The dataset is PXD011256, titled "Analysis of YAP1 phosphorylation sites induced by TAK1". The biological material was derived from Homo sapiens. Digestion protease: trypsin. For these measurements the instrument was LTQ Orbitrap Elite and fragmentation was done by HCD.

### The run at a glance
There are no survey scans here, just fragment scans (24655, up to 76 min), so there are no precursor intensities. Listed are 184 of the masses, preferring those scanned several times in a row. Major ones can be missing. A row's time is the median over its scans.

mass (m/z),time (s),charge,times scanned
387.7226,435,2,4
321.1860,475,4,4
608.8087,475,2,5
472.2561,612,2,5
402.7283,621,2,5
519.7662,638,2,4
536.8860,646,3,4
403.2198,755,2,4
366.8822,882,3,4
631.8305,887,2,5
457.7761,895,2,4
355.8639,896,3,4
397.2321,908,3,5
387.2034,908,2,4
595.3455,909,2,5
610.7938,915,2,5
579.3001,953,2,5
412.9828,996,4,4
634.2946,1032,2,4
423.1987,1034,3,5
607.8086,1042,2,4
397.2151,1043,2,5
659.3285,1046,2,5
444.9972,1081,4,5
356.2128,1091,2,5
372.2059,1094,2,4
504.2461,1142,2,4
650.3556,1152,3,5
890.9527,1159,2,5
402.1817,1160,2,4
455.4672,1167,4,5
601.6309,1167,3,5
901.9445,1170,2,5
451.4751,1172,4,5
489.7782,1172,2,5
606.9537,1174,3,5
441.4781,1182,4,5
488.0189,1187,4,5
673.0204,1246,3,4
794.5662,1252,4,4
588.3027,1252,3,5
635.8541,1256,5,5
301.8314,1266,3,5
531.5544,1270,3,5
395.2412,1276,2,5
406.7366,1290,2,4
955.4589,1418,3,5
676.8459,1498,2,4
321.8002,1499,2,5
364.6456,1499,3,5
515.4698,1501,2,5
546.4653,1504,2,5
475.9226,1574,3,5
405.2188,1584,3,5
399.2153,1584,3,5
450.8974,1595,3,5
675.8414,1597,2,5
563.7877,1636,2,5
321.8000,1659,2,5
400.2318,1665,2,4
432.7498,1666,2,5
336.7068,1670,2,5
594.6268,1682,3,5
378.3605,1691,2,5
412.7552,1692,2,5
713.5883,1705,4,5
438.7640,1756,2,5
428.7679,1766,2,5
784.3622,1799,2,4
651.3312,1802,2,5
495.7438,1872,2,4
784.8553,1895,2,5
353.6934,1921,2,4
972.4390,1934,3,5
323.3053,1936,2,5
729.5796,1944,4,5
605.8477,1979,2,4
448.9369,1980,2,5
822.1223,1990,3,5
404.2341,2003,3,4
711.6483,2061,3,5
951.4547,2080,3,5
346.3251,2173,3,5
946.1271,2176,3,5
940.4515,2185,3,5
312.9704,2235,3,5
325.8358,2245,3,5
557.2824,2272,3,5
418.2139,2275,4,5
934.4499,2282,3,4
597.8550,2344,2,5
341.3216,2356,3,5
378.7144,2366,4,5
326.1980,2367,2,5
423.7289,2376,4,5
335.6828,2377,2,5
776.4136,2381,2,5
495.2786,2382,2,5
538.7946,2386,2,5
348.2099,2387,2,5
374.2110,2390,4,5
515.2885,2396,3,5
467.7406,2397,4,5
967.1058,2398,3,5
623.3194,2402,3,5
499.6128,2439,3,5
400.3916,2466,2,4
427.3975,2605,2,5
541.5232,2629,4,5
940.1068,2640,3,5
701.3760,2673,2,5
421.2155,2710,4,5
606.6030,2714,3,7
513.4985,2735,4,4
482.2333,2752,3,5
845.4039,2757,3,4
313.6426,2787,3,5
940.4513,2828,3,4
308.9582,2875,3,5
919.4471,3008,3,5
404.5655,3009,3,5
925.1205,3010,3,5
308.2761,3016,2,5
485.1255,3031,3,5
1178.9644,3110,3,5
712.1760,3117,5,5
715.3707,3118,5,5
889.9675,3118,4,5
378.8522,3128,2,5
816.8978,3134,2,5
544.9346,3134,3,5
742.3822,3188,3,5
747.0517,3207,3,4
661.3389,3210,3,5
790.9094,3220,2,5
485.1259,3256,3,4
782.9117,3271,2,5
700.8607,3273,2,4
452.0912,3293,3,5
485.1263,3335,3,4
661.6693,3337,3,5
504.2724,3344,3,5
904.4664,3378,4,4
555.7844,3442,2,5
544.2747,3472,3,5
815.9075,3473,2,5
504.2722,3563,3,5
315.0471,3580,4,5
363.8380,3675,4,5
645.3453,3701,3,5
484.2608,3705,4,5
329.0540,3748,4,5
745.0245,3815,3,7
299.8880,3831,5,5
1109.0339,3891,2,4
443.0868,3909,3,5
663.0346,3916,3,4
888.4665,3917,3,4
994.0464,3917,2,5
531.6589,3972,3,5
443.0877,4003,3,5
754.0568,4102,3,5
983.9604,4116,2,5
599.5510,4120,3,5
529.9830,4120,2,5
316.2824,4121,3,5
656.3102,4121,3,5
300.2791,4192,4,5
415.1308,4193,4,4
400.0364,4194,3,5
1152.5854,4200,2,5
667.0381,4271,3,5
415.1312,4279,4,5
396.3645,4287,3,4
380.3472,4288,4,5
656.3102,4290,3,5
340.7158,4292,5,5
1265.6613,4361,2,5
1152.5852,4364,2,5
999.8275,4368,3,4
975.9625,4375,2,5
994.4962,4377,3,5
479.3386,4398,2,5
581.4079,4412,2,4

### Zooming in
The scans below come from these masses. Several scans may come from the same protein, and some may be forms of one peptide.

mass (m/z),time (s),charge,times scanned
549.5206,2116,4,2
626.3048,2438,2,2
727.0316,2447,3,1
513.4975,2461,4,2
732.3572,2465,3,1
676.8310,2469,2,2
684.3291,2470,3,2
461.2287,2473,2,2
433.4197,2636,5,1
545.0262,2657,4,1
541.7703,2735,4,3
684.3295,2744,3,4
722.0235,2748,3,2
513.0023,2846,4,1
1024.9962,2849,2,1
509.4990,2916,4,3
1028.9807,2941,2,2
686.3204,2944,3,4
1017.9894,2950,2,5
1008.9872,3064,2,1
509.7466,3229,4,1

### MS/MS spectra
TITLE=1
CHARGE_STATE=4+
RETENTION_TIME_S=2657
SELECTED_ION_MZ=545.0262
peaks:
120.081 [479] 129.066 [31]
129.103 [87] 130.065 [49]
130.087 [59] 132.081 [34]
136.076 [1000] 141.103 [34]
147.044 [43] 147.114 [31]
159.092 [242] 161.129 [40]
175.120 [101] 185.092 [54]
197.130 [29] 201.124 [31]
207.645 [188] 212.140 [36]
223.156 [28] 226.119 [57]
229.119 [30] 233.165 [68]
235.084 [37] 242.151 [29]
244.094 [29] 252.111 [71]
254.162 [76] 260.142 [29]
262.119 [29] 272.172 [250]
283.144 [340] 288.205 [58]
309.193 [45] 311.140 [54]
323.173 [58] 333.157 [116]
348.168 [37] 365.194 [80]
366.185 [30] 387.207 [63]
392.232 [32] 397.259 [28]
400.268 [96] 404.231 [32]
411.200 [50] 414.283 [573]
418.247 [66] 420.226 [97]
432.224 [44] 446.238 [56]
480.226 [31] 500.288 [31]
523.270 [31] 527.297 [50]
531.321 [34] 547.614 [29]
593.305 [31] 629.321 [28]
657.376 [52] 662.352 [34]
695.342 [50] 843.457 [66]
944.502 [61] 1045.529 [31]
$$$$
Peak identities: imm. F 120.081, y1-H2O+ 129.103, y1-NH3+ 130.087, imm. Y 136.076, y1+ 147.114, imm. W 159.092, internal ID-CO 201.124, y3++ 207.645, internal ID 229.119, internal DQ 244.094, internal NH 252.111, a2+ 283.144, b2+ 311.140, internal LNH 365.194, y3-NH3+ 397.259, y3+ 414.283, y8++ 523.270, y10-NH3++ 629.321, y5+ 657.376, y11++ 695.342, y6+ 843.457, y7+ 944.502, y8+ 1045.529
Possible peptides: {"YFLNHIDQTTTWQDPR(+14.02)K": "85%", "something unlisted": "15%"}
Source protein: Transcriptional coactivator YAP1 (YAP1, P46937)

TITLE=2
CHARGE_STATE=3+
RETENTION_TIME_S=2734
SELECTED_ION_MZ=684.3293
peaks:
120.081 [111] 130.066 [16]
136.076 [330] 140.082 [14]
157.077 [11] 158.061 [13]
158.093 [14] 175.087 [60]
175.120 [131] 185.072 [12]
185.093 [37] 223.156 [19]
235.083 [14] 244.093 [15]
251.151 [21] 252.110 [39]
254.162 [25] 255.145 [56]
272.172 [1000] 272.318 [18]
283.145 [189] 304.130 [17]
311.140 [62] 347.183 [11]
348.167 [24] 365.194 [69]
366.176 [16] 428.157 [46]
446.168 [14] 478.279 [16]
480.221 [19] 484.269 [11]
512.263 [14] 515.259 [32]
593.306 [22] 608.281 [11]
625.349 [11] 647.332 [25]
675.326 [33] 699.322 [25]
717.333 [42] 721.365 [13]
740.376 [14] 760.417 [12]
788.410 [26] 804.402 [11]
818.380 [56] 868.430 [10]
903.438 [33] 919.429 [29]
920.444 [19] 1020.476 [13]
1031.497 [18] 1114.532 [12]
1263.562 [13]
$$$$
Against scan 1, this peptide measures about 126.11 Da lighter. The peaks in common include scan 1's b2+. Moved by the same mass: that scan's y6+ to 717.333 (y5+ here), y7+ to 818.380 (y6+ here), y8+ to 919.429 (y7+ here).
Peak identities: imm. F 120.081, imm. Y 136.076, y1-NH3+ 158.093, y1+ 175.120, internal HI-CO 223.156, internal DQ 244.093, internal HI 251.151, internal NH 252.110, y2-H2O+ 254.162, y2-NH3+ 255.145, y2+ 272.172, a2+ 283.145, internal TW(+15.99) 304.130, b2+ 311.140, internal LNH 365.194, internal HID 366.176, internal W(+15.99)QD 446.168, internal LNHI 478.279, internal NHID 480.221, internal FLNH 512.263, y4+ 515.259, a5+ 647.332, b5+ 675.326, y5-H2O+ 699.322, y5+ 717.333, a6+ 760.417, b6+ 788.410, y6+ 818.380, b7+ 903.438, y7+ 919.429, y8+ 1020.476, b8+ 1031.497, b9-H2O+ 1114.532, y10+ 1263.562
Possible peptides: {"YFLNHIDQTTTW(+15.99)QDPR": "90%"}
Source protein: Transcriptional coactivator YAP1 (YAP1, P46937)

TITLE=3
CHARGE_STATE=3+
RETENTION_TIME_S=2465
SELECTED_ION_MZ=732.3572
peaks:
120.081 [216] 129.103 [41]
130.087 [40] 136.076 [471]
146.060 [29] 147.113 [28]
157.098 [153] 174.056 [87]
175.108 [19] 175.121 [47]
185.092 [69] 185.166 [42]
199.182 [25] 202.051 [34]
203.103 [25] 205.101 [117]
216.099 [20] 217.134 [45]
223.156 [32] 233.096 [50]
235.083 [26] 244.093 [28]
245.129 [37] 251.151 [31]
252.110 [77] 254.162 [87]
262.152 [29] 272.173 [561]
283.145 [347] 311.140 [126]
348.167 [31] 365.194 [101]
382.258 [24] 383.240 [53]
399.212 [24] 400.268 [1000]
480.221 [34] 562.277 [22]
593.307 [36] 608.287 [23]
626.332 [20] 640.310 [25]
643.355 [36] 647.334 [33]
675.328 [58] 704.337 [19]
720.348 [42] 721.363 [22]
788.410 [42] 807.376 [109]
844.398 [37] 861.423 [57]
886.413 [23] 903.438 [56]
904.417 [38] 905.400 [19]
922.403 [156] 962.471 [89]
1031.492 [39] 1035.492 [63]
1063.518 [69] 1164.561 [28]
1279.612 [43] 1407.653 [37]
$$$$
Against scan 1, the neutral mass is about 17.97 Da heavier. The peaks in common include scan 1's b2+ and y1+. Moved by the same mass: that scan's y6+ to 861.423, y7+ to 962.471, y8+ to 1063.518.
Peak identities: imm. F 120.081, y1-H2O+ 129.103, y1-NH3+ 130.087, imm. Y 136.076, y1+ 147.113, internal TT-CO 175.108, internal TT-H2O 185.092, internal TT 203.103, internal DQ-CO 216.099, internal HI-CO 223.156, internal DQ 244.093, internal HI 251.151, internal NH 252.110, internal PR 254.162, a2+ 283.145, b2+ 311.140, internal LNH 365.194, y3-H2O+ 382.258, y3-NH3+ 383.240, y3+ 400.268, internal NHID 480.221, y5-NH3+ 626.332, y5+ 643.355, a5+ 647.334, b5+ 675.328, b6+ 788.410, y6-NH3+ 844.398, y6+ 861.423, b7+ 903.438, y7+ 962.471, b8+ 1031.492, y8+ 1063.518, y9+ 1164.561, y11+ 1407.653
Possible peptides: {"YFLNHIDQTTTW(+31.99)QDPRK": "90%"}
Source protein: Transcriptional coactivator YAP1 (YAP1, P46937)

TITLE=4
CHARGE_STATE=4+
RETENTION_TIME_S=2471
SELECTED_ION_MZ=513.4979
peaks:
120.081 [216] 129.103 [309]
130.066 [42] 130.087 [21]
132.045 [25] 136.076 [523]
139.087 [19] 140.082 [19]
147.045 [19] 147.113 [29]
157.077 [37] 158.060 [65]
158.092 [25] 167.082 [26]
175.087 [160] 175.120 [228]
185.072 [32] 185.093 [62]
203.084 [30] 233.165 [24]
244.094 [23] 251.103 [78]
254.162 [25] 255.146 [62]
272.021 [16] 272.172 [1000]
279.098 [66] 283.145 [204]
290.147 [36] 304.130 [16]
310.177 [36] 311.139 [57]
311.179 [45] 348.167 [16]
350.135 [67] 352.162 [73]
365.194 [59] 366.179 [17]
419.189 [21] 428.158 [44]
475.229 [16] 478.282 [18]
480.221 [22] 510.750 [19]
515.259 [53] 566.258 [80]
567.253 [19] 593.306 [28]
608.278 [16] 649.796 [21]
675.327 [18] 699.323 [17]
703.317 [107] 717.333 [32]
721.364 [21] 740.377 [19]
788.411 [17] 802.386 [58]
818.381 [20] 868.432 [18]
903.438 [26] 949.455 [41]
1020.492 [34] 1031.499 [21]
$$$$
The same neutral mass as scan 2, in a different charge state, but 4 min earlier. Shared peaks include scan 2's b6+, b7+, b8+, y1+, y2+, y4+, y5+ and y6+.
Peak identities: imm. F 120.081, imm. Y 136.076, y1-NH3+ 158.092, y1+ 175.120, internal DQ 244.094, y2-H2O+ 254.162, y2-NH3+ 255.146, y2+ 272.172, a2+ 283.145, internal TW(+15.99) 304.130, b2+ 311.139, internal LNH 365.194, internal HID 366.179, internal LNHI 478.282, internal NHID 480.221, y4+ 515.259, y9-NH3++ 566.258, b5+ 675.327, y5-H2O+ 699.323, y5+ 717.333, b6+ 788.411, y6+ 818.381, b7+ 903.438, b8+ 1031.499
Possible peptides: {"YFLNHIDQTTTW(+15.99)QDPR": "90%"}
Source protein: Transcriptional coactivator YAP1 (YAP1, P46937)

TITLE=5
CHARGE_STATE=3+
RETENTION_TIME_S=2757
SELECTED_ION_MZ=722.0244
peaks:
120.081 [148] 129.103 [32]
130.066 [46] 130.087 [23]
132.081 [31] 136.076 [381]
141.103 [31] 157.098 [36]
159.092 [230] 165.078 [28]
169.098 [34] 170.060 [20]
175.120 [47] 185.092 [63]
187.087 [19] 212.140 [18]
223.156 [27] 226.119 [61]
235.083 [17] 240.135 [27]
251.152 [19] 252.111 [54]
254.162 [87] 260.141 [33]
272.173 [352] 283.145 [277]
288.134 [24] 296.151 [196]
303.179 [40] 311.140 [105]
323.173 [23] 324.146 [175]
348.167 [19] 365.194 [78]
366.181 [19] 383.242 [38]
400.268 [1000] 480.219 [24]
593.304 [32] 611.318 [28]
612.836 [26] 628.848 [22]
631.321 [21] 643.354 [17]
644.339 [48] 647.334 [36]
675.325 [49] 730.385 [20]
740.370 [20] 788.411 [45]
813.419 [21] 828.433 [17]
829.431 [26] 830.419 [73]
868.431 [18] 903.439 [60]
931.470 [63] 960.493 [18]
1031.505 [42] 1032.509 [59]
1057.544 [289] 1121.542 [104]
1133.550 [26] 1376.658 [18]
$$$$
Compared with scan 1, this peptide measures about 13.02 Da lighter. The peaks in common include scan 1's b2+. Shifted by that mass: that scan's y5+ to 644.339, y6+ to 830.419, y7+ to 931.470, y8+ to 1032.509.
Peak identities: imm. F 120.081, y1-H2O+ 129.103, y1-NH3+ 130.087, imm. Y 136.076, imm. W 159.092, internal HI-CO 223.156, internal HI 251.152, internal NH 252.111, internal PR 254.162, internal TW-CO 260.141, a2+ 283.145, internal TW 288.134, b2+ 311.140, internal LNH 365.194, internal HID 366.181, y3-NH3+ 383.242, y3+ 400.268, internal NHID 480.219, y10++ 631.321, y5+ 644.339, a5+ 647.334, b5+ 675.325, b6+ 788.411, y6+ 830.419, b7+ 903.439, y7+ 931.470, b8+ 1031.505, y8+ 1032.509, y9+ 1133.550, y11+ 1376.658
Possible peptides: {"YFLNHIDQTTTWQ(+0.98)DPRK": "95%"}
Source protein: Transcriptional coactivator YAP1 (YAP1, P46937)

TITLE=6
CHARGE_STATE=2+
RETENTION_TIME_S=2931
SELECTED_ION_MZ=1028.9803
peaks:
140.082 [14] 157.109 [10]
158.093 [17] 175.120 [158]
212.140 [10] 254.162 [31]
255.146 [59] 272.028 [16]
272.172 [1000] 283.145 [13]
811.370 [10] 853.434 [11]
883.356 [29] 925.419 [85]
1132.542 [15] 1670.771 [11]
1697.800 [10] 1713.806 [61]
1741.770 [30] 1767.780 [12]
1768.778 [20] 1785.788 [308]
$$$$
Peak identities: y1-H2O+ 157.109, y1-NH3+ 158.093, y1+ 175.120, y2-H2O+ 254.162, y2-NH3+ 255.146, y2+ 272.172, a2+ 283.145, b7+ 925.419, y9+ 1132.542, b13+ 1670.771, b14-H2O+ 1767.780, b14-NH3+ 1768.778, b14+ 1785.788
Possible peptides: {"YFLNHIDQTTTWQDPR with a sodium ion in place of a proton (+21.982 Da); the site is not settled": "40%", "something unlisted": "60%"}
Source protein: Transcriptional coactivator YAP1 (YAP1, P46937), if the peptide is right

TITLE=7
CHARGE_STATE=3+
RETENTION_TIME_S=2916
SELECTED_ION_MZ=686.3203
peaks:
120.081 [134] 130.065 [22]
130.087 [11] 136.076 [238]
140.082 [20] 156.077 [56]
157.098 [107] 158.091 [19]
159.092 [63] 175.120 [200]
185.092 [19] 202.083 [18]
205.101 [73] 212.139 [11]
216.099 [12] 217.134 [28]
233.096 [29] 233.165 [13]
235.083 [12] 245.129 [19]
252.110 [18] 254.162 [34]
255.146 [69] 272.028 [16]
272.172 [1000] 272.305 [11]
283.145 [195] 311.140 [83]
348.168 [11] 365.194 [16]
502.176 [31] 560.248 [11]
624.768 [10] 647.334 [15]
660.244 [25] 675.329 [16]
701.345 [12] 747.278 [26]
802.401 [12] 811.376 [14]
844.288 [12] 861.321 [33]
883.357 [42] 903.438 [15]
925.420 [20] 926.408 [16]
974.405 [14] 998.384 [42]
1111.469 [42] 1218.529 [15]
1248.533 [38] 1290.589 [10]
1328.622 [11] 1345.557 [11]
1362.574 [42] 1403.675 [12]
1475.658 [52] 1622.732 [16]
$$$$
Peak identities: imm. F 120.081, imm. Y 136.076, y1-NH3+ 158.091, imm. W 159.092, y1+ 175.120, internal NH 252.110, y2-H2O+ 254.162, y2-NH3+ 255.146, y2+ 272.172, a2+ 283.145, b2+ 311.140, internal LNH 365.194, a5+ 647.334, b5+ 675.329, y5+ 701.345, y7+ 903.438, b7+ 925.420
Possible peptides: {"YFLNHIDQTTTWQDPR plus a sodium ion in place of a proton (+21.982 Da), site not determined": "40%", "something unlisted": "60%"}
Source protein: Transcriptional coactivator YAP1 (YAP1, P46937), if the peptide is right

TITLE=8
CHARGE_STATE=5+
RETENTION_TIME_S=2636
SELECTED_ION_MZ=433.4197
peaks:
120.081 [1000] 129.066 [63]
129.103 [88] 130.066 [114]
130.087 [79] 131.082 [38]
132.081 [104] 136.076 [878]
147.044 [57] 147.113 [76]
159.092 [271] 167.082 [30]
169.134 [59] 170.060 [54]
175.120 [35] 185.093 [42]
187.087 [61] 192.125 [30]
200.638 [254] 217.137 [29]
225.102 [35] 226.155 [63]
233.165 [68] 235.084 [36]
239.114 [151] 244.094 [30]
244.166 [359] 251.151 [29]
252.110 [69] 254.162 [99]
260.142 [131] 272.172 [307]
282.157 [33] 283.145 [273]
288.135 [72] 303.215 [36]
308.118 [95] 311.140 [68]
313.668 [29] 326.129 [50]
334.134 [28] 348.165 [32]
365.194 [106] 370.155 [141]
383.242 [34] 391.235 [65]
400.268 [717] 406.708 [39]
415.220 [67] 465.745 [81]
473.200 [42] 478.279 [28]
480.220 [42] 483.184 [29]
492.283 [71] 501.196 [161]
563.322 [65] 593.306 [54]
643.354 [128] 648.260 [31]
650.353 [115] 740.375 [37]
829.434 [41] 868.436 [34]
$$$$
Relative to scan 5, this peptide measures about 0.99 Da lighter. Shared peaks include scan 5's b2+ and y3+. Moved by the same mass: scan 5's y5+ to 643.354, y6+ to 829.434.
Peak identities: imm. F 120.081, y1-H2O+ 129.103, y1-NH3+ 130.087, imm. Y 136.076, y1+ 147.113, imm. W 159.092, y3-NH3++ 192.125, y3++ 200.638, internal DQ 244.094, internal HI 251.151, internal NH 252.110, internal PR 254.162, internal TW-CO 260.142, a2+ 283.145, internal TW 288.135, y2+ 303.215, b2+ 311.140, y5-NH3++ 313.668, internal LNH 365.194, y3-NH3+ 383.242, y3+ 400.268, y6-NH3++ 406.708, y6++ 415.220, y7++ 465.745, internal LNHI 478.279, internal NHID 480.220, y5+ 643.354, y6+ 829.434
Possible peptides: {"YFLNHIDQTTTWQDPRK": "90%"}
Source protein: Transcriptional coactivator YAP1 (YAP1, P46937)
Probable co-eluting peptide: HTMMFSATFPK/3 at m/z 433.21, with b2+ 239.114, y2+ 244.166, b3+ 370.155, y3+ 391.235, y4+ 492.283, b4+ 501.196, y5+ 563.322, y6+ 650.353

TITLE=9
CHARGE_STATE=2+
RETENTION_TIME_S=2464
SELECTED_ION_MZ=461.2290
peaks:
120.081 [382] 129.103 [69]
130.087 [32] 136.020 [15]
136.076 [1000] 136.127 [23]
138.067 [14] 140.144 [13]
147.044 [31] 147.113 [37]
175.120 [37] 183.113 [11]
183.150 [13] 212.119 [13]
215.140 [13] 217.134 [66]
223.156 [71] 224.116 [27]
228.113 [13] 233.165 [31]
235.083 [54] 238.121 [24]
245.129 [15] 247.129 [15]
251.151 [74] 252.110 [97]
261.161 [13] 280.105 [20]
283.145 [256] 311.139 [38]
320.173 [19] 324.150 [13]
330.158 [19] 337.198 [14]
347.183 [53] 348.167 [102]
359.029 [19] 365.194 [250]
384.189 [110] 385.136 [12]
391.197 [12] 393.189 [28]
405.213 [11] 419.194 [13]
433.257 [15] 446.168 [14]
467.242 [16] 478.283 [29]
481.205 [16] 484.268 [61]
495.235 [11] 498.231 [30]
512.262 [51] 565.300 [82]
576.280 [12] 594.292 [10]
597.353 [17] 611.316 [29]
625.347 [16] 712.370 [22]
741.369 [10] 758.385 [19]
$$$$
Peak identities: imm. F 120.081, imm. Y 136.076, internal HI-CO 223.156, internal NH-CO 224.116, internal FL-CO 233.165, y2+ 247.129, internal HI 251.151, internal NH 252.110, internal FL 261.161, a2+ 283.145, b2+ 311.139, internal LNH 365.194, y3+ 384.189, y4-NH3+ 481.205, y4+ 498.231, internal FLNH 512.262, y5-NH3+ 594.292, y5+ 611.316, y6+ 758.385
Possible peptides: {"YFLNHID": "80%", "something unlisted": "20%"}
Source protein: Transcriptional coactivator YAP1 (YAP1, P46937), if the peptide is right

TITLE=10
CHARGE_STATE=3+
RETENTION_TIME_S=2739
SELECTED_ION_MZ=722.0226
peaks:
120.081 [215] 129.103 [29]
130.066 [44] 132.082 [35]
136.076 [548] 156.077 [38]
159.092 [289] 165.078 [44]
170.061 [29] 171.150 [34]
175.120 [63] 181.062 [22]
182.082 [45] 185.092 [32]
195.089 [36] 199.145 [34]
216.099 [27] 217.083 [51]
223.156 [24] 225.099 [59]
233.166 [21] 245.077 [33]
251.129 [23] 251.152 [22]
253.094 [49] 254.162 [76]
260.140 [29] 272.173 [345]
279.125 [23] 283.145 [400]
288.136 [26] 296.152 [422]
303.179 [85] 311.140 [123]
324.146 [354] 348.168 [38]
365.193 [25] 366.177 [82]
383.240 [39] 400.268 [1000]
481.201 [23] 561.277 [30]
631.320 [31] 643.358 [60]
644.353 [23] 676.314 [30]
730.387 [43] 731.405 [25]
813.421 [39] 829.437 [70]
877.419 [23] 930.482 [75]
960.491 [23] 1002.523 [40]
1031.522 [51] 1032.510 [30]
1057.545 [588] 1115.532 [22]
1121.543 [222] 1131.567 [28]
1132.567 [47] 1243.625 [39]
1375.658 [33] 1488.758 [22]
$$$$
Relative to scan 8, the neutral mass is about 0.98 Da heavier. Shared peaks include scan 8's b2+, y3+, y5+ and y6+.
Peak identities: imm. F 120.081, y1-H2O+ 129.103, imm. Y 136.076, imm. W 159.092, internal HI-CO 223.156, internal N(+0.98)H-CO 225.099, internal HI 251.152, internal N(+0.98)H 253.094, internal PR 254.162, internal TW-CO 260.140, a2+ 283.145, internal TW 288.136, b2+ 311.140, internal LN(+0.98)H 366.177, y3-NH3+ 383.240, y3+ 400.268, y5+ 643.358, b5+ 676.314, y13++ 813.421, y6+ 829.437, y7+ 930.482, y8+ 1031.522, b9-H2O+ 1115.532, y9+ 1132.567, y10-NH3+ 1243.625, y11+ 1375.658, y12+ 1488.758
Possible peptides: {"YFLN(+0.98)HIDQTTTWQDPRK": "95%"}
Source protein: Transcriptional coactivator YAP1 (YAP1, P46937)

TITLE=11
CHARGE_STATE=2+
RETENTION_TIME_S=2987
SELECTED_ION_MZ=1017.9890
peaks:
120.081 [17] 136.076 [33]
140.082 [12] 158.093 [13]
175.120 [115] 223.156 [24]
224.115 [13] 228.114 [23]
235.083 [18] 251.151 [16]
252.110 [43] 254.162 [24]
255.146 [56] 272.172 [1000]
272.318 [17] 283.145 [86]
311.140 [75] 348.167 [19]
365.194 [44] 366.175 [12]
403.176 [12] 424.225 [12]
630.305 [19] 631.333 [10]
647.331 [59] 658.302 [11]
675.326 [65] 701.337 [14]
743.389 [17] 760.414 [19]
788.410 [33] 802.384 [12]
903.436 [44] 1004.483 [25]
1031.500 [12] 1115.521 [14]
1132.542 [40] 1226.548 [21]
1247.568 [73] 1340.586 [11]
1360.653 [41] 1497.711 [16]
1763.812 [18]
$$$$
Compared with scan 4, this peptide measures about 16.00 Da lighter. Shared peaks include that scan's b2+, b5+, b6+, b7+, b8+, y1+ and y2+. Shifted by that mass: that scan's y5+ to 701.337, y6+ to 802.384.
Peak identities: imm. F 120.081, imm. Y 136.076, y1-NH3+ 158.093, y1+ 175.120, internal HI-CO 223.156, internal NH-CO 224.115, internal HI 251.151, internal NH 252.110, y2-H2O+ 254.162, y2-NH3+ 255.146, y2+ 272.172, a2+ 283.145, b2+ 311.140, internal LNH 365.194, internal HID 366.175, b3+ 424.225, a5+ 647.331, b5-NH3+ 658.302, b5+ 675.326, y5+ 701.337, a6+ 760.414, b6+ 788.410, y6+ 802.384, b7+ 903.436, y8+ 1004.483, b8+ 1031.500, b9-NH3+ 1115.521, b9+ 1132.542, y10+ 1247.568, y11+ 1360.653, y12+ 1497.711, b14+ 1763.812
Possible peptides: {"YFLNHIDQTTTWQDPR": "99%"}
Source protein: Transcriptional coactivator YAP1 (YAP1, P46937)

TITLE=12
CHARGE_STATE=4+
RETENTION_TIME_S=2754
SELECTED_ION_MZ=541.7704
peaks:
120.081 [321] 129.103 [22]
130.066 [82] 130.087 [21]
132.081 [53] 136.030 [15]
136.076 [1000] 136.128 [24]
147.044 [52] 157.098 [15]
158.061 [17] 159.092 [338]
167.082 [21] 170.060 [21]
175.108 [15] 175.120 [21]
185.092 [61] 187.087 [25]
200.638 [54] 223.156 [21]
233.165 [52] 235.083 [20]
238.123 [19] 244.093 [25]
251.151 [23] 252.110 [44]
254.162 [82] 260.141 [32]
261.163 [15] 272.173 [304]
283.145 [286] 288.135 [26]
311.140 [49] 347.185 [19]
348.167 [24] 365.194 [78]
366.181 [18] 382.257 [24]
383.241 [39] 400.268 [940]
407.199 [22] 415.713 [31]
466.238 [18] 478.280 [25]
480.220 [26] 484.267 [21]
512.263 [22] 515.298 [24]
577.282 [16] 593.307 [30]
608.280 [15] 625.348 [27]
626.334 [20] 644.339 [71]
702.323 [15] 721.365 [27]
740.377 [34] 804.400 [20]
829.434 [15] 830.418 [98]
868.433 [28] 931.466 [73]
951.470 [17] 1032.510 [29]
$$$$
Same neutral mass as scan 5, at another charge and at about the same time. Recurring here: that scan's b2+, y3+, y5+, y6+, y7+ and y8+.
Peak identities: imm. F 120.081, y1-H2O+ 129.103, y1-NH3+ 130.087, imm. Y 136.076, imm. W 159.092, y3++ 200.638, internal HI-CO 223.156, internal FL-CO 233.165, internal DQ 244.093, internal HI 251.151, internal NH 252.110, internal PR 254.162, internal TW-CO 260.141, internal FL 261.163, a2+ 283.145, internal TW 288.135, b2+ 311.140, internal LNH 365.194, internal HID 366.181, y3-H2O+ 382.257, y3-NH3+ 383.241, y3+ 400.268, y6-NH3++ 407.199, y6++ 415.713, y7++ 466.238, internal LNHI 478.280, internal NHID 480.220, internal FLNH 512.263, y4+ 515.298, y5-H2O+ 626.334, y5+ 644.339, y6+ 830.418, y7+ 931.466, y8+ 1032.510
Possible peptides: {"YFLNHIDQTTTWQ(+0.98)DPRK": "90%"}
Source protein: Transcriptional coactivator YAP1 (YAP1, P46937)

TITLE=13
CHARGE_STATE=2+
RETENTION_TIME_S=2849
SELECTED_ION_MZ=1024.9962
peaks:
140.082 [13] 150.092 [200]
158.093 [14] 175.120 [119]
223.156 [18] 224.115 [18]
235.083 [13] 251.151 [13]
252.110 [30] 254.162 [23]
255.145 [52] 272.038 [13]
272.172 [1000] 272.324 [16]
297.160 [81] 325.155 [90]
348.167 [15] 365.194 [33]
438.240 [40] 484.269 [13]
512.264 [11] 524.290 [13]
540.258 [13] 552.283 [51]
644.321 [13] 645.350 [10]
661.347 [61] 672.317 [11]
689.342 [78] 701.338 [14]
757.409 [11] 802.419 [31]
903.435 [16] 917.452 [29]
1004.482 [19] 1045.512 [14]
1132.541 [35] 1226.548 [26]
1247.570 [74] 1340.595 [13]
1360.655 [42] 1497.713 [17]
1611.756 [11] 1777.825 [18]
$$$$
Peak identities: none made
Possible peptides: no reliable match

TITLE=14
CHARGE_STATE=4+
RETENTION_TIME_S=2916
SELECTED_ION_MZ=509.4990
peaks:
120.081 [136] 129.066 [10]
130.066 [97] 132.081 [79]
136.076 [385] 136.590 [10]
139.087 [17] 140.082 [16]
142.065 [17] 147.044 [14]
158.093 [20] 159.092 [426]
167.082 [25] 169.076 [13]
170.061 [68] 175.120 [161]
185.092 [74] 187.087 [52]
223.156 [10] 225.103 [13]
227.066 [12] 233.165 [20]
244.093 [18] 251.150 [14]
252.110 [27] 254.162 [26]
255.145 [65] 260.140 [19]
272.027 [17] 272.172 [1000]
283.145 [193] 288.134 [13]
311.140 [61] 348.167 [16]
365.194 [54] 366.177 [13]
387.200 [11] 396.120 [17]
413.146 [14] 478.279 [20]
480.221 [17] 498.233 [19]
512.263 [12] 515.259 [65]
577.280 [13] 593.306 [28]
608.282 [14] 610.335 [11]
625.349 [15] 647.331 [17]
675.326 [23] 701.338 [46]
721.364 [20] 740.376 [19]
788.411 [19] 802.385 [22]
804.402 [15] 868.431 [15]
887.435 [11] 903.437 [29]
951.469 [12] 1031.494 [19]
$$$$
The same neutral mass as scan 11, in a different charge state. The peaks in common include that scan's b5+, b6+, b7+, b8+, y1+, y2+, y5+ and y6+.
Peak identities: imm. F 120.081, imm. Y 136.076, y2++ 136.590, y1-NH3+ 158.093, imm. W 159.092, y1+ 175.120, internal HI-CO 223.156, internal DQ 244.093, internal HI 251.150, internal NH 252.110, y2-H2O+ 254.162, y2-NH3+ 255.145, internal TW-CO 260.140, y2+ 272.172, a2+ 283.145, internal TW 288.134, b2+ 311.140, internal LNH 365.194, internal HID 366.177, y3+ 387.200, internal LNHI 478.279, internal NHID 480.221, y4-NH3+ 498.233, internal FLNH 512.263, y4+ 515.259, a5+ 647.331, b5+ 675.326, y5+ 701.338, b6+ 788.411, y6+ 802.385, b7+ 903.437, b8+ 1031.494
Possible peptides: {"YFLNHIDQTTTWQDPR": "99%"}
Source protein: Transcriptional coactivator YAP1 (YAP1, P46937)

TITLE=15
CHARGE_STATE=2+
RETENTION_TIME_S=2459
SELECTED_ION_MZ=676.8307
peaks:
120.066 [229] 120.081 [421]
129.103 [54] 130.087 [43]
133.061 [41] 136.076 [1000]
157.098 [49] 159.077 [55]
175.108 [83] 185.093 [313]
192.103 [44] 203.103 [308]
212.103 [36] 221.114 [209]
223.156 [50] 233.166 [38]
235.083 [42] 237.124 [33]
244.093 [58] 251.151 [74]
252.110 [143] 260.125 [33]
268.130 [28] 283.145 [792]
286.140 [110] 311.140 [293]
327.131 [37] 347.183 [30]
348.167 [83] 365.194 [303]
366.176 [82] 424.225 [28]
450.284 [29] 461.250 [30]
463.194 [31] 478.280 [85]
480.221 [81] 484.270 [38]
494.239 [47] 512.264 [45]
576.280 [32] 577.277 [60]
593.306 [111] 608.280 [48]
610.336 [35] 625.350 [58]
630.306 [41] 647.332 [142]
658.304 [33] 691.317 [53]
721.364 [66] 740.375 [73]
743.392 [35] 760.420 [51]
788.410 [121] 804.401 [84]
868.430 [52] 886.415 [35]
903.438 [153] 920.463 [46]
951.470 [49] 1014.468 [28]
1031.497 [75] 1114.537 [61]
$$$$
Against scan 11, the neutral mass is about 682.32 Da lighter. Recurring here: scan 11's b2+, b3+, b6+, b7+ and b8+. Shifted by that mass: scan 11's y6+ to 120.066 (y1+ here).
Peak identities: y1+ 120.066, imm. F 120.081, imm. Y 136.076, y2-H2O+ 203.103, y2+ 221.114, internal HI-CO 223.156, internal DQ 244.093, internal HI 251.151, internal NH 252.110, a2+ 283.145, b2+ 311.140, internal LNH 365.194, internal HID 366.176, b3+ 424.225, internal LNHI 478.280, internal NHID 480.221, internal HIDQ 494.239, internal FLNH 512.264, b5-NH3+ 658.304, a6+ 760.420, b6+ 788.410, b7-NH3+ 886.415, b7+ 903.438, b8-NH3+ 1014.468, b8+ 1031.497, b9-H2O+ 1114.537
Possible peptides: {"YFLNHIDQTTT": "99%"}
Source protein: Transcriptional coactivator YAP1 (YAP1, P46937)

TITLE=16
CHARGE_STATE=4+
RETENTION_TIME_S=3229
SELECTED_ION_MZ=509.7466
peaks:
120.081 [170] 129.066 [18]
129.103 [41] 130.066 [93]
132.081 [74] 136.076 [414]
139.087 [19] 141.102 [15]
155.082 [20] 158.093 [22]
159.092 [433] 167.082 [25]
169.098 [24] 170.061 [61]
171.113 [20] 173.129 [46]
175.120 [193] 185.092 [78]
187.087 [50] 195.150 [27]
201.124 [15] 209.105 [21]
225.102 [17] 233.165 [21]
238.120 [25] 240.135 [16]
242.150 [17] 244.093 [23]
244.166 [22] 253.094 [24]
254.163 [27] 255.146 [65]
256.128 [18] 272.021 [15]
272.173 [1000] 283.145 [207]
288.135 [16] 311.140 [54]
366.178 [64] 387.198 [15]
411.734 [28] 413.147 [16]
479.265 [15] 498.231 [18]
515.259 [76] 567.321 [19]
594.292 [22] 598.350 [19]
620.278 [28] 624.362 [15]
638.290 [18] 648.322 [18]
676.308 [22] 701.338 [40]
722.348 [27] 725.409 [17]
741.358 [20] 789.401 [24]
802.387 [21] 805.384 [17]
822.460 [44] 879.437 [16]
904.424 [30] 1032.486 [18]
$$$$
Compared with scan 14, the neutral mass is about 0.99 Da heavier. The peaks in common include scan 14's b2+, y1+, y2+, y3+, y4+, y5+ and y6+. Shifted by that mass: that scan's b5+ to 676.308, b6+ to 789.401, b7+ to 904.424, b8+ to 1032.486.
Peak identities: imm. F 120.081, imm. Y 136.076, y1-NH3+ 158.093, imm. W 159.092, y1+ 175.120, internal DQ 244.093, internal N(+0.98)H 253.094, y2-H2O+ 254.163, y2-NH3+ 255.146, y2+ 272.173, a2+ 283.145, internal TW 288.135, b2+ 311.140, internal LN(+0.98)H 366.178, y3+ 387.198, internal LN(+0.98)HI 479.265, y4-NH3+ 498.231, y4+ 515.259, b5+ 676.308, y5+ 701.338, b6+ 789.401, y6+ 802.387, b7+ 904.424, b8+ 1032.486
Possible peptides: {"YFLN(+0.98)HIDQTTTWQDPR": "95%"}
Source protein: Transcriptional coactivator YAP1 (YAP1, P46937)

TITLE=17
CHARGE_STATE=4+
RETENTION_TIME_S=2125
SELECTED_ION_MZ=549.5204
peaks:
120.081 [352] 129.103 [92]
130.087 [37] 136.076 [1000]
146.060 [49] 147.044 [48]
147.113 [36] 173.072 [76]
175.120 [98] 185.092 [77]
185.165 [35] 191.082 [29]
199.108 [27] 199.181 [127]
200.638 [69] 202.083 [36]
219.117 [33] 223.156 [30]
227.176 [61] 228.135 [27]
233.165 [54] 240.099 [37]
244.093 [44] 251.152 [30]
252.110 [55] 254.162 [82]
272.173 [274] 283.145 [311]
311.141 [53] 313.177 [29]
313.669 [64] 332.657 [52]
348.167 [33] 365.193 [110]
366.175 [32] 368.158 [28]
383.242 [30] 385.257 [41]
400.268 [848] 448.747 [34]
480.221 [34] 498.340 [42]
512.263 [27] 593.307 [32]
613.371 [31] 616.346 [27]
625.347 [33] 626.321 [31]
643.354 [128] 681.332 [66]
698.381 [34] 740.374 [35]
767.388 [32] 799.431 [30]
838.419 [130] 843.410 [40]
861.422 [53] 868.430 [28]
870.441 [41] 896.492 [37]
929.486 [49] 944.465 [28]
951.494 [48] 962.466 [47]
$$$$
Peak identities: imm. F 120.081, y1-H2O+ 129.103, y1-NH3+ 130.087, imm. Y 136.076, y1+ 147.113, y3++ 200.638, internal HI-CO 223.156, internal LN 228.135, internal DQ 244.093, internal HI 251.152, internal NH 252.110, internal PR 254.162, a2+ 283.145, b2+ 311.141, y5-H2O++ 313.177, y5-NH3++ 313.669, internal LNH 365.193, y3-NH3+ 383.242, y3+ 400.268, internal NHID 480.221, internal FLNH 512.263, y5-H2O+ 625.347, y5+ 643.354, y6-H2O+ 843.410, y6+ 861.422, y7-H2O+ 944.465, y7+ 962.466
Possible peptides: {"YFLNHIDQTTTW(+31.99)QDPRK": "40%", "something unlisted": "60%"}
Source protein: Transcriptional coactivator YAP1 (YAP1, P46937), if the peptide is right

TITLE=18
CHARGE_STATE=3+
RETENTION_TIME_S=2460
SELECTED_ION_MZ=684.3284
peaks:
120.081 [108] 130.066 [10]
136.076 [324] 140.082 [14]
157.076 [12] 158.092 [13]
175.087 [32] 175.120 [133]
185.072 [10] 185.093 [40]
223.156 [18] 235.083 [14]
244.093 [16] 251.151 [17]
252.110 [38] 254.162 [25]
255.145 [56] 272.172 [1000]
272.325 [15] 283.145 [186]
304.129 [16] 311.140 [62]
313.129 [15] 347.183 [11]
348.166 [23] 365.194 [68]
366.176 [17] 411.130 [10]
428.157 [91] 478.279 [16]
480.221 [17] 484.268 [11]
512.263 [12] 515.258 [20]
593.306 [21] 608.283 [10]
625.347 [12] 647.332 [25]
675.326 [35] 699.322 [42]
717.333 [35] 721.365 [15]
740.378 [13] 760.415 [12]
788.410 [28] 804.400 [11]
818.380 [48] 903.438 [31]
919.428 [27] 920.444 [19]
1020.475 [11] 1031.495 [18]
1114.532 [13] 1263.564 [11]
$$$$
The same neutral mass as scan 4, at another charge and at about the same time. The peaks in common include scan 4's b6+, b7+, b8+, y1+, y2+, y4+, y5+ and y6+.
Peak identities: imm. F 120.081, imm. Y 136.076, y1-NH3+ 158.092, y1+ 175.120, internal HI-CO 223.156, internal DQ 244.093, internal HI 251.151, internal NH 252.110, y2-H2O+ 254.162, y2-NH3+ 255.145, y2+ 272.172, a2+ 283.145, internal TW(+15.99) 304.129, b2+ 311.140, internal LNH 365.194, internal HID 366.176, internal LNHI 478.279, internal NHID 480.221, internal FLNH 512.263, y4+ 515.258, a5+ 647.332, b5+ 675.326, y5-H2O+ 699.322, y5+ 717.333, a6+ 760.415, b6+ 788.410, y6+ 818.380, b7+ 903.438, y7+ 919.428, y8+ 1020.475, b8+ 1031.495, b9-H2O+ 1114.532, y10+ 1263.564
Possible peptides: {"YFLNHIDQTTTW(+15.99)QDPR": "90%"}
Source protein: Transcriptional coactivator YAP1 (YAP1, P46937)

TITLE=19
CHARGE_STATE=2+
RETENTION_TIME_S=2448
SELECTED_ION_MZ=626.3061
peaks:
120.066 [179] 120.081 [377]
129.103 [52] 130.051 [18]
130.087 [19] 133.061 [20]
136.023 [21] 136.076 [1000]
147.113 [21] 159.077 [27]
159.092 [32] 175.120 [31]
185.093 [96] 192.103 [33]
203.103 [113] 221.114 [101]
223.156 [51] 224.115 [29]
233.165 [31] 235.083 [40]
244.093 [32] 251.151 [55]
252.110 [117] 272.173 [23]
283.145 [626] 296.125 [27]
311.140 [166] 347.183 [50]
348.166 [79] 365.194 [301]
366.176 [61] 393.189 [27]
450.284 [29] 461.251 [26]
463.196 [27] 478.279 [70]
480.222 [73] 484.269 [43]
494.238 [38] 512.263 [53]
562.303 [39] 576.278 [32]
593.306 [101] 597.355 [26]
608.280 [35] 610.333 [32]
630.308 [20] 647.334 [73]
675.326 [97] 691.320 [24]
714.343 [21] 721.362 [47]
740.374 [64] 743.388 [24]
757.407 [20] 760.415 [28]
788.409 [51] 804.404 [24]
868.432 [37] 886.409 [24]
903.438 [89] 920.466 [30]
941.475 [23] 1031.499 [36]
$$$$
Compared with scan 15, this peptide measures about 101.05 Da lighter. Recurring here: that scan's b2+, b6+, b7+, b8+, y1+ and y2+.
Peak identities: y1+ 120.066, imm. F 120.081, imm. Y 136.076, y2-H2O+ 203.103, y2+ 221.114, internal HI-CO 223.156, internal NH-CO 224.115, internal DQ 244.093, internal HI 251.151, internal NH 252.110, a2+ 283.145, b2+ 311.140, internal LNH 365.194, internal HID 366.176, internal LNHI 478.279, internal NHID 480.222, internal HIDQ 494.238, internal FLNH 512.263, a5+ 647.334, b5+ 675.326, y6+ 714.343, a6+ 760.415, b6+ 788.409, b7-NH3+ 886.409, b7+ 903.438, y8+ 941.475, b8+ 1031.499
Possible peptides: {"YFLNHIDQTT": "99%"}
Source protein: Transcriptional coactivator YAP1 (YAP1, P46937)

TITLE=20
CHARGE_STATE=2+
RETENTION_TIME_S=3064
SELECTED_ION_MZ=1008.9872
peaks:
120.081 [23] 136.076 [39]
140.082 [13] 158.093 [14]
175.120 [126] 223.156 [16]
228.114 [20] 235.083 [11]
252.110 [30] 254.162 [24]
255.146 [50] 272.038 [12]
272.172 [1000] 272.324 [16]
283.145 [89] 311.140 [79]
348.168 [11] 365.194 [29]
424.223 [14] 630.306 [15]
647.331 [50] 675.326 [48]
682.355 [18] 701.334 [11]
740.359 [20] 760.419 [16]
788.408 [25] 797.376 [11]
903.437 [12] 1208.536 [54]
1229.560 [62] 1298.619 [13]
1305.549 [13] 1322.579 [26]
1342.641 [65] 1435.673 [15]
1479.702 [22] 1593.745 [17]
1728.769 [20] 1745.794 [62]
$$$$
Peak identities: imm. F 120.081, imm. Y 136.076, y1-NH3+ 158.093, y1+ 175.120, internal NH 252.110, y2-H2O+ 254.162, y2-NH3+ 255.146, y2+ 272.172, a2+ 283.145, b2+ 311.140, internal LNH 365.194, b3+ 424.223, a5+ 647.331, b5+ 675.326, y5+ 701.334, y12++ 740.359, a6+ 760.419, b6+ 788.408, y13++ 797.376, b7+ 903.437, y10+ 1229.560, b11-H2O+ 1298.619, y11+ 1342.641, y12+ 1479.702, y13+ 1593.745, b14-NH3+ 1728.769, b14+ 1745.794
Possible peptides: {"YFLNHIDQTT(-18.01)TWQDPR": "25%", "YFLNHIDQTTT(-18.01)WQDPR": "25%", "YFLNHID(-18.01)QTTTWQDPR": "20%", "YFLNHIDQT(-18.01)TTWQDPR": "15%"}
Source protein: Transcriptional coactivator YAP1 (YAP1, P46937)

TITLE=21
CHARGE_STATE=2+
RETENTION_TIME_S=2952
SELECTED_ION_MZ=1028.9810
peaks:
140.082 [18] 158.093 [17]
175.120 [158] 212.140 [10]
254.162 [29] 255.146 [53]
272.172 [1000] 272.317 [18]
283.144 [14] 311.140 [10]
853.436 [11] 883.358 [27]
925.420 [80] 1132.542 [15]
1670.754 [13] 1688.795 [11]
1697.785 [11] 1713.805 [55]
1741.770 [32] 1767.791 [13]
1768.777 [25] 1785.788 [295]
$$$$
Peak identities: y1-NH3+ 158.093, y1+ 175.120, y2-H2O+ 254.162, y2-NH3+ 255.146, y2+ 272.172, a2+ 283.144, b2+ 311.140, b7+ 925.420, y9+ 1132.542, b13+ 1670.754, b14-H2O+ 1767.791, b14-NH3+ 1768.777, b14+ 1785.788
Possible peptides: {"YFLNHIDQTTTWQDPR and a sodium ion in place of a proton (+21.982 Da), position not fixed by the fragments": "40%", "something unlisted": "60%"}
Source protein: Transcriptional coactivator YAP1 (YAP1, P46937), if the peptide is right

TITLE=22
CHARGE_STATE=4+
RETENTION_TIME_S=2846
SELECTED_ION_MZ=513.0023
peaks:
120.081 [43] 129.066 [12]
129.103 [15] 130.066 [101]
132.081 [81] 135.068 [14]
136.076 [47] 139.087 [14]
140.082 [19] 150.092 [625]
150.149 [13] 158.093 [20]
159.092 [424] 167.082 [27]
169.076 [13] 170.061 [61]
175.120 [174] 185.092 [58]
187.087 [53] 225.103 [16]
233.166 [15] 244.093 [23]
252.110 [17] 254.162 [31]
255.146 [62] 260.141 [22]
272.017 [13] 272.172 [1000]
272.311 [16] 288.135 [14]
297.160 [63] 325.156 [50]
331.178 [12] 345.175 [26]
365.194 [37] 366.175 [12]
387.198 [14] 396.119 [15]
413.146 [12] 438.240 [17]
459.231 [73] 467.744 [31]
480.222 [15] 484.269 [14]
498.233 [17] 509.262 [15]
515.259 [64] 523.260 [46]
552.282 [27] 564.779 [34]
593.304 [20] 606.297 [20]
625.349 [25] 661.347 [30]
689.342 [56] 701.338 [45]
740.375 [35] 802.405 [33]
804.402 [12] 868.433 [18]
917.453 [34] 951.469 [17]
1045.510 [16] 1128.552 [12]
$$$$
Peak identities: none made
Possible peptides: no confident match

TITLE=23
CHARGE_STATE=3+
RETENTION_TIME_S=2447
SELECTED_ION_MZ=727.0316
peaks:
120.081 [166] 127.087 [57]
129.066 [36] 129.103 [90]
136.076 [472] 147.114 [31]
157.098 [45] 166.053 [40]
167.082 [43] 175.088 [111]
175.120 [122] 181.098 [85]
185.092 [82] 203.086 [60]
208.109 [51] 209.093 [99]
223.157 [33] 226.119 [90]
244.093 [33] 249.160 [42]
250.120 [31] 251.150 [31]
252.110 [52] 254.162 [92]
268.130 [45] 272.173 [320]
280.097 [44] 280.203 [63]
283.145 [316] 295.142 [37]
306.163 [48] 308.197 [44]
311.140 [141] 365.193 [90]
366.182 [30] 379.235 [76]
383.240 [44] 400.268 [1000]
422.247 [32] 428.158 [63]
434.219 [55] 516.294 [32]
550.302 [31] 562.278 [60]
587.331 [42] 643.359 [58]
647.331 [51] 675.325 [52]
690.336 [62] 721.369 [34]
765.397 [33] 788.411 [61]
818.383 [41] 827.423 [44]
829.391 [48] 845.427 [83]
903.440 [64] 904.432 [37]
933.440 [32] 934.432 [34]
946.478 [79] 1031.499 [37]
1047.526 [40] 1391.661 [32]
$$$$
Against scan 8, this peptide measures about 16.01 Da heavier. Recurring here: scan 8's b2+, y1+, y3+ and y5+. Moved by the same mass: scan 8's y6+ to 845.427.
Peak identities: imm. F 120.081, y1-H2O+ 129.103, imm. Y 136.076, y1+ 147.114, internal HI-CO 223.157, internal DQ 244.093, internal HI 251.150, internal NH 252.110, internal PR 254.162, a2+ 283.145, b2+ 311.140, internal LNH 365.193, internal HID 366.182, y3-NH3+ 383.240, y3+ 400.268, y5+ 643.359, a5+ 647.331, b5+ 675.325, b6+ 788.411, y6-H2O+ 827.423, y6+ 845.427, b7+ 903.440, y7+ 946.478, b8+ 1031.499, y8+ 1047.526, y11+ 1391.661
Possible peptides: {"YFLNHIDQTTTW(+15.99)QDPRK": "90%"}
Source protein: Transcriptional coactivator YAP1 (YAP1, P46937)

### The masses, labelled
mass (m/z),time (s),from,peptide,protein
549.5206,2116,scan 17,YFLNHIDQTTTW(+31.99)QDPRK (only a guess),"YAP1, if the peptide is right"
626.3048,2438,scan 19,YFLNHIDQTT,YAP1
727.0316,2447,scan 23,YFLNHIDQTTTW(+15.99)QDPRK,YAP1
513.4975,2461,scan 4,YFLNHIDQTTTW(+15.99)QDPR,YAP1
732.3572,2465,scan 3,YFLNHIDQTTTW(+31.99)QDPRK,YAP1
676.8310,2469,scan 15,YFLNHIDQTTT,YAP1
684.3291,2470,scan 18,YFLNHIDQTTTW(+15.99)QDPR,YAP1
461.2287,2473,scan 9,YFLNHID (uncertain),"YAP1, if the peptide is right"
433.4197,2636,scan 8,YFLNHIDQTTTWQDPRK,YAP1
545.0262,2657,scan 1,YFLNHIDQTTTWQDPR(+14.02)K,YAP1
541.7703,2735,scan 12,YFLNHIDQTTTWQ(+0.98)DPRK,YAP1
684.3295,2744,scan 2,YFLNHIDQTTTW(+15.99)QDPR,YAP1
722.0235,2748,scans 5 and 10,YFLN(+0.98)HIDQTTTWQDPRK,YAP1
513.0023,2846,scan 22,no label,-
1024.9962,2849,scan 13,no label,-
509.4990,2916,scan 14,YFLNHIDQTTTWQDPR,YAP1
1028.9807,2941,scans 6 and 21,YFLNHIDQTTTWQDPR + a sodium ion in place of a proton (+21.982 Da) (site open) (only a guess),"YAP1, if the peptide is right"
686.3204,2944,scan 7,YFLNHIDQTTTWQDPR with a sodium ion in place of a proton (+21.982 Da) (unlocalised) (only a guess),"YAP1, if the peptide is right"
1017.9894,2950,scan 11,YFLNHIDQTTTWQDPR,YAP1
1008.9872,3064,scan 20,YFLNHIDQTT(-18.01)TWQDPR (site uncertain),YAP1
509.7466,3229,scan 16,YFLN(+0.98)HIDQTTTWQDPR,YAP1

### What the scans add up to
- Scans 1, 2, 3, 4, 5, 8, 10, 11, 12, 14, 15, 16, 18, 19, 20 and 23: 4 peptides of Transcriptional coactivator YAP1 (YAP1, P46937). These scans cover residues 188-204 of its 504 residues. Scans 6, 7, 9, 17 and 21 may belong here too.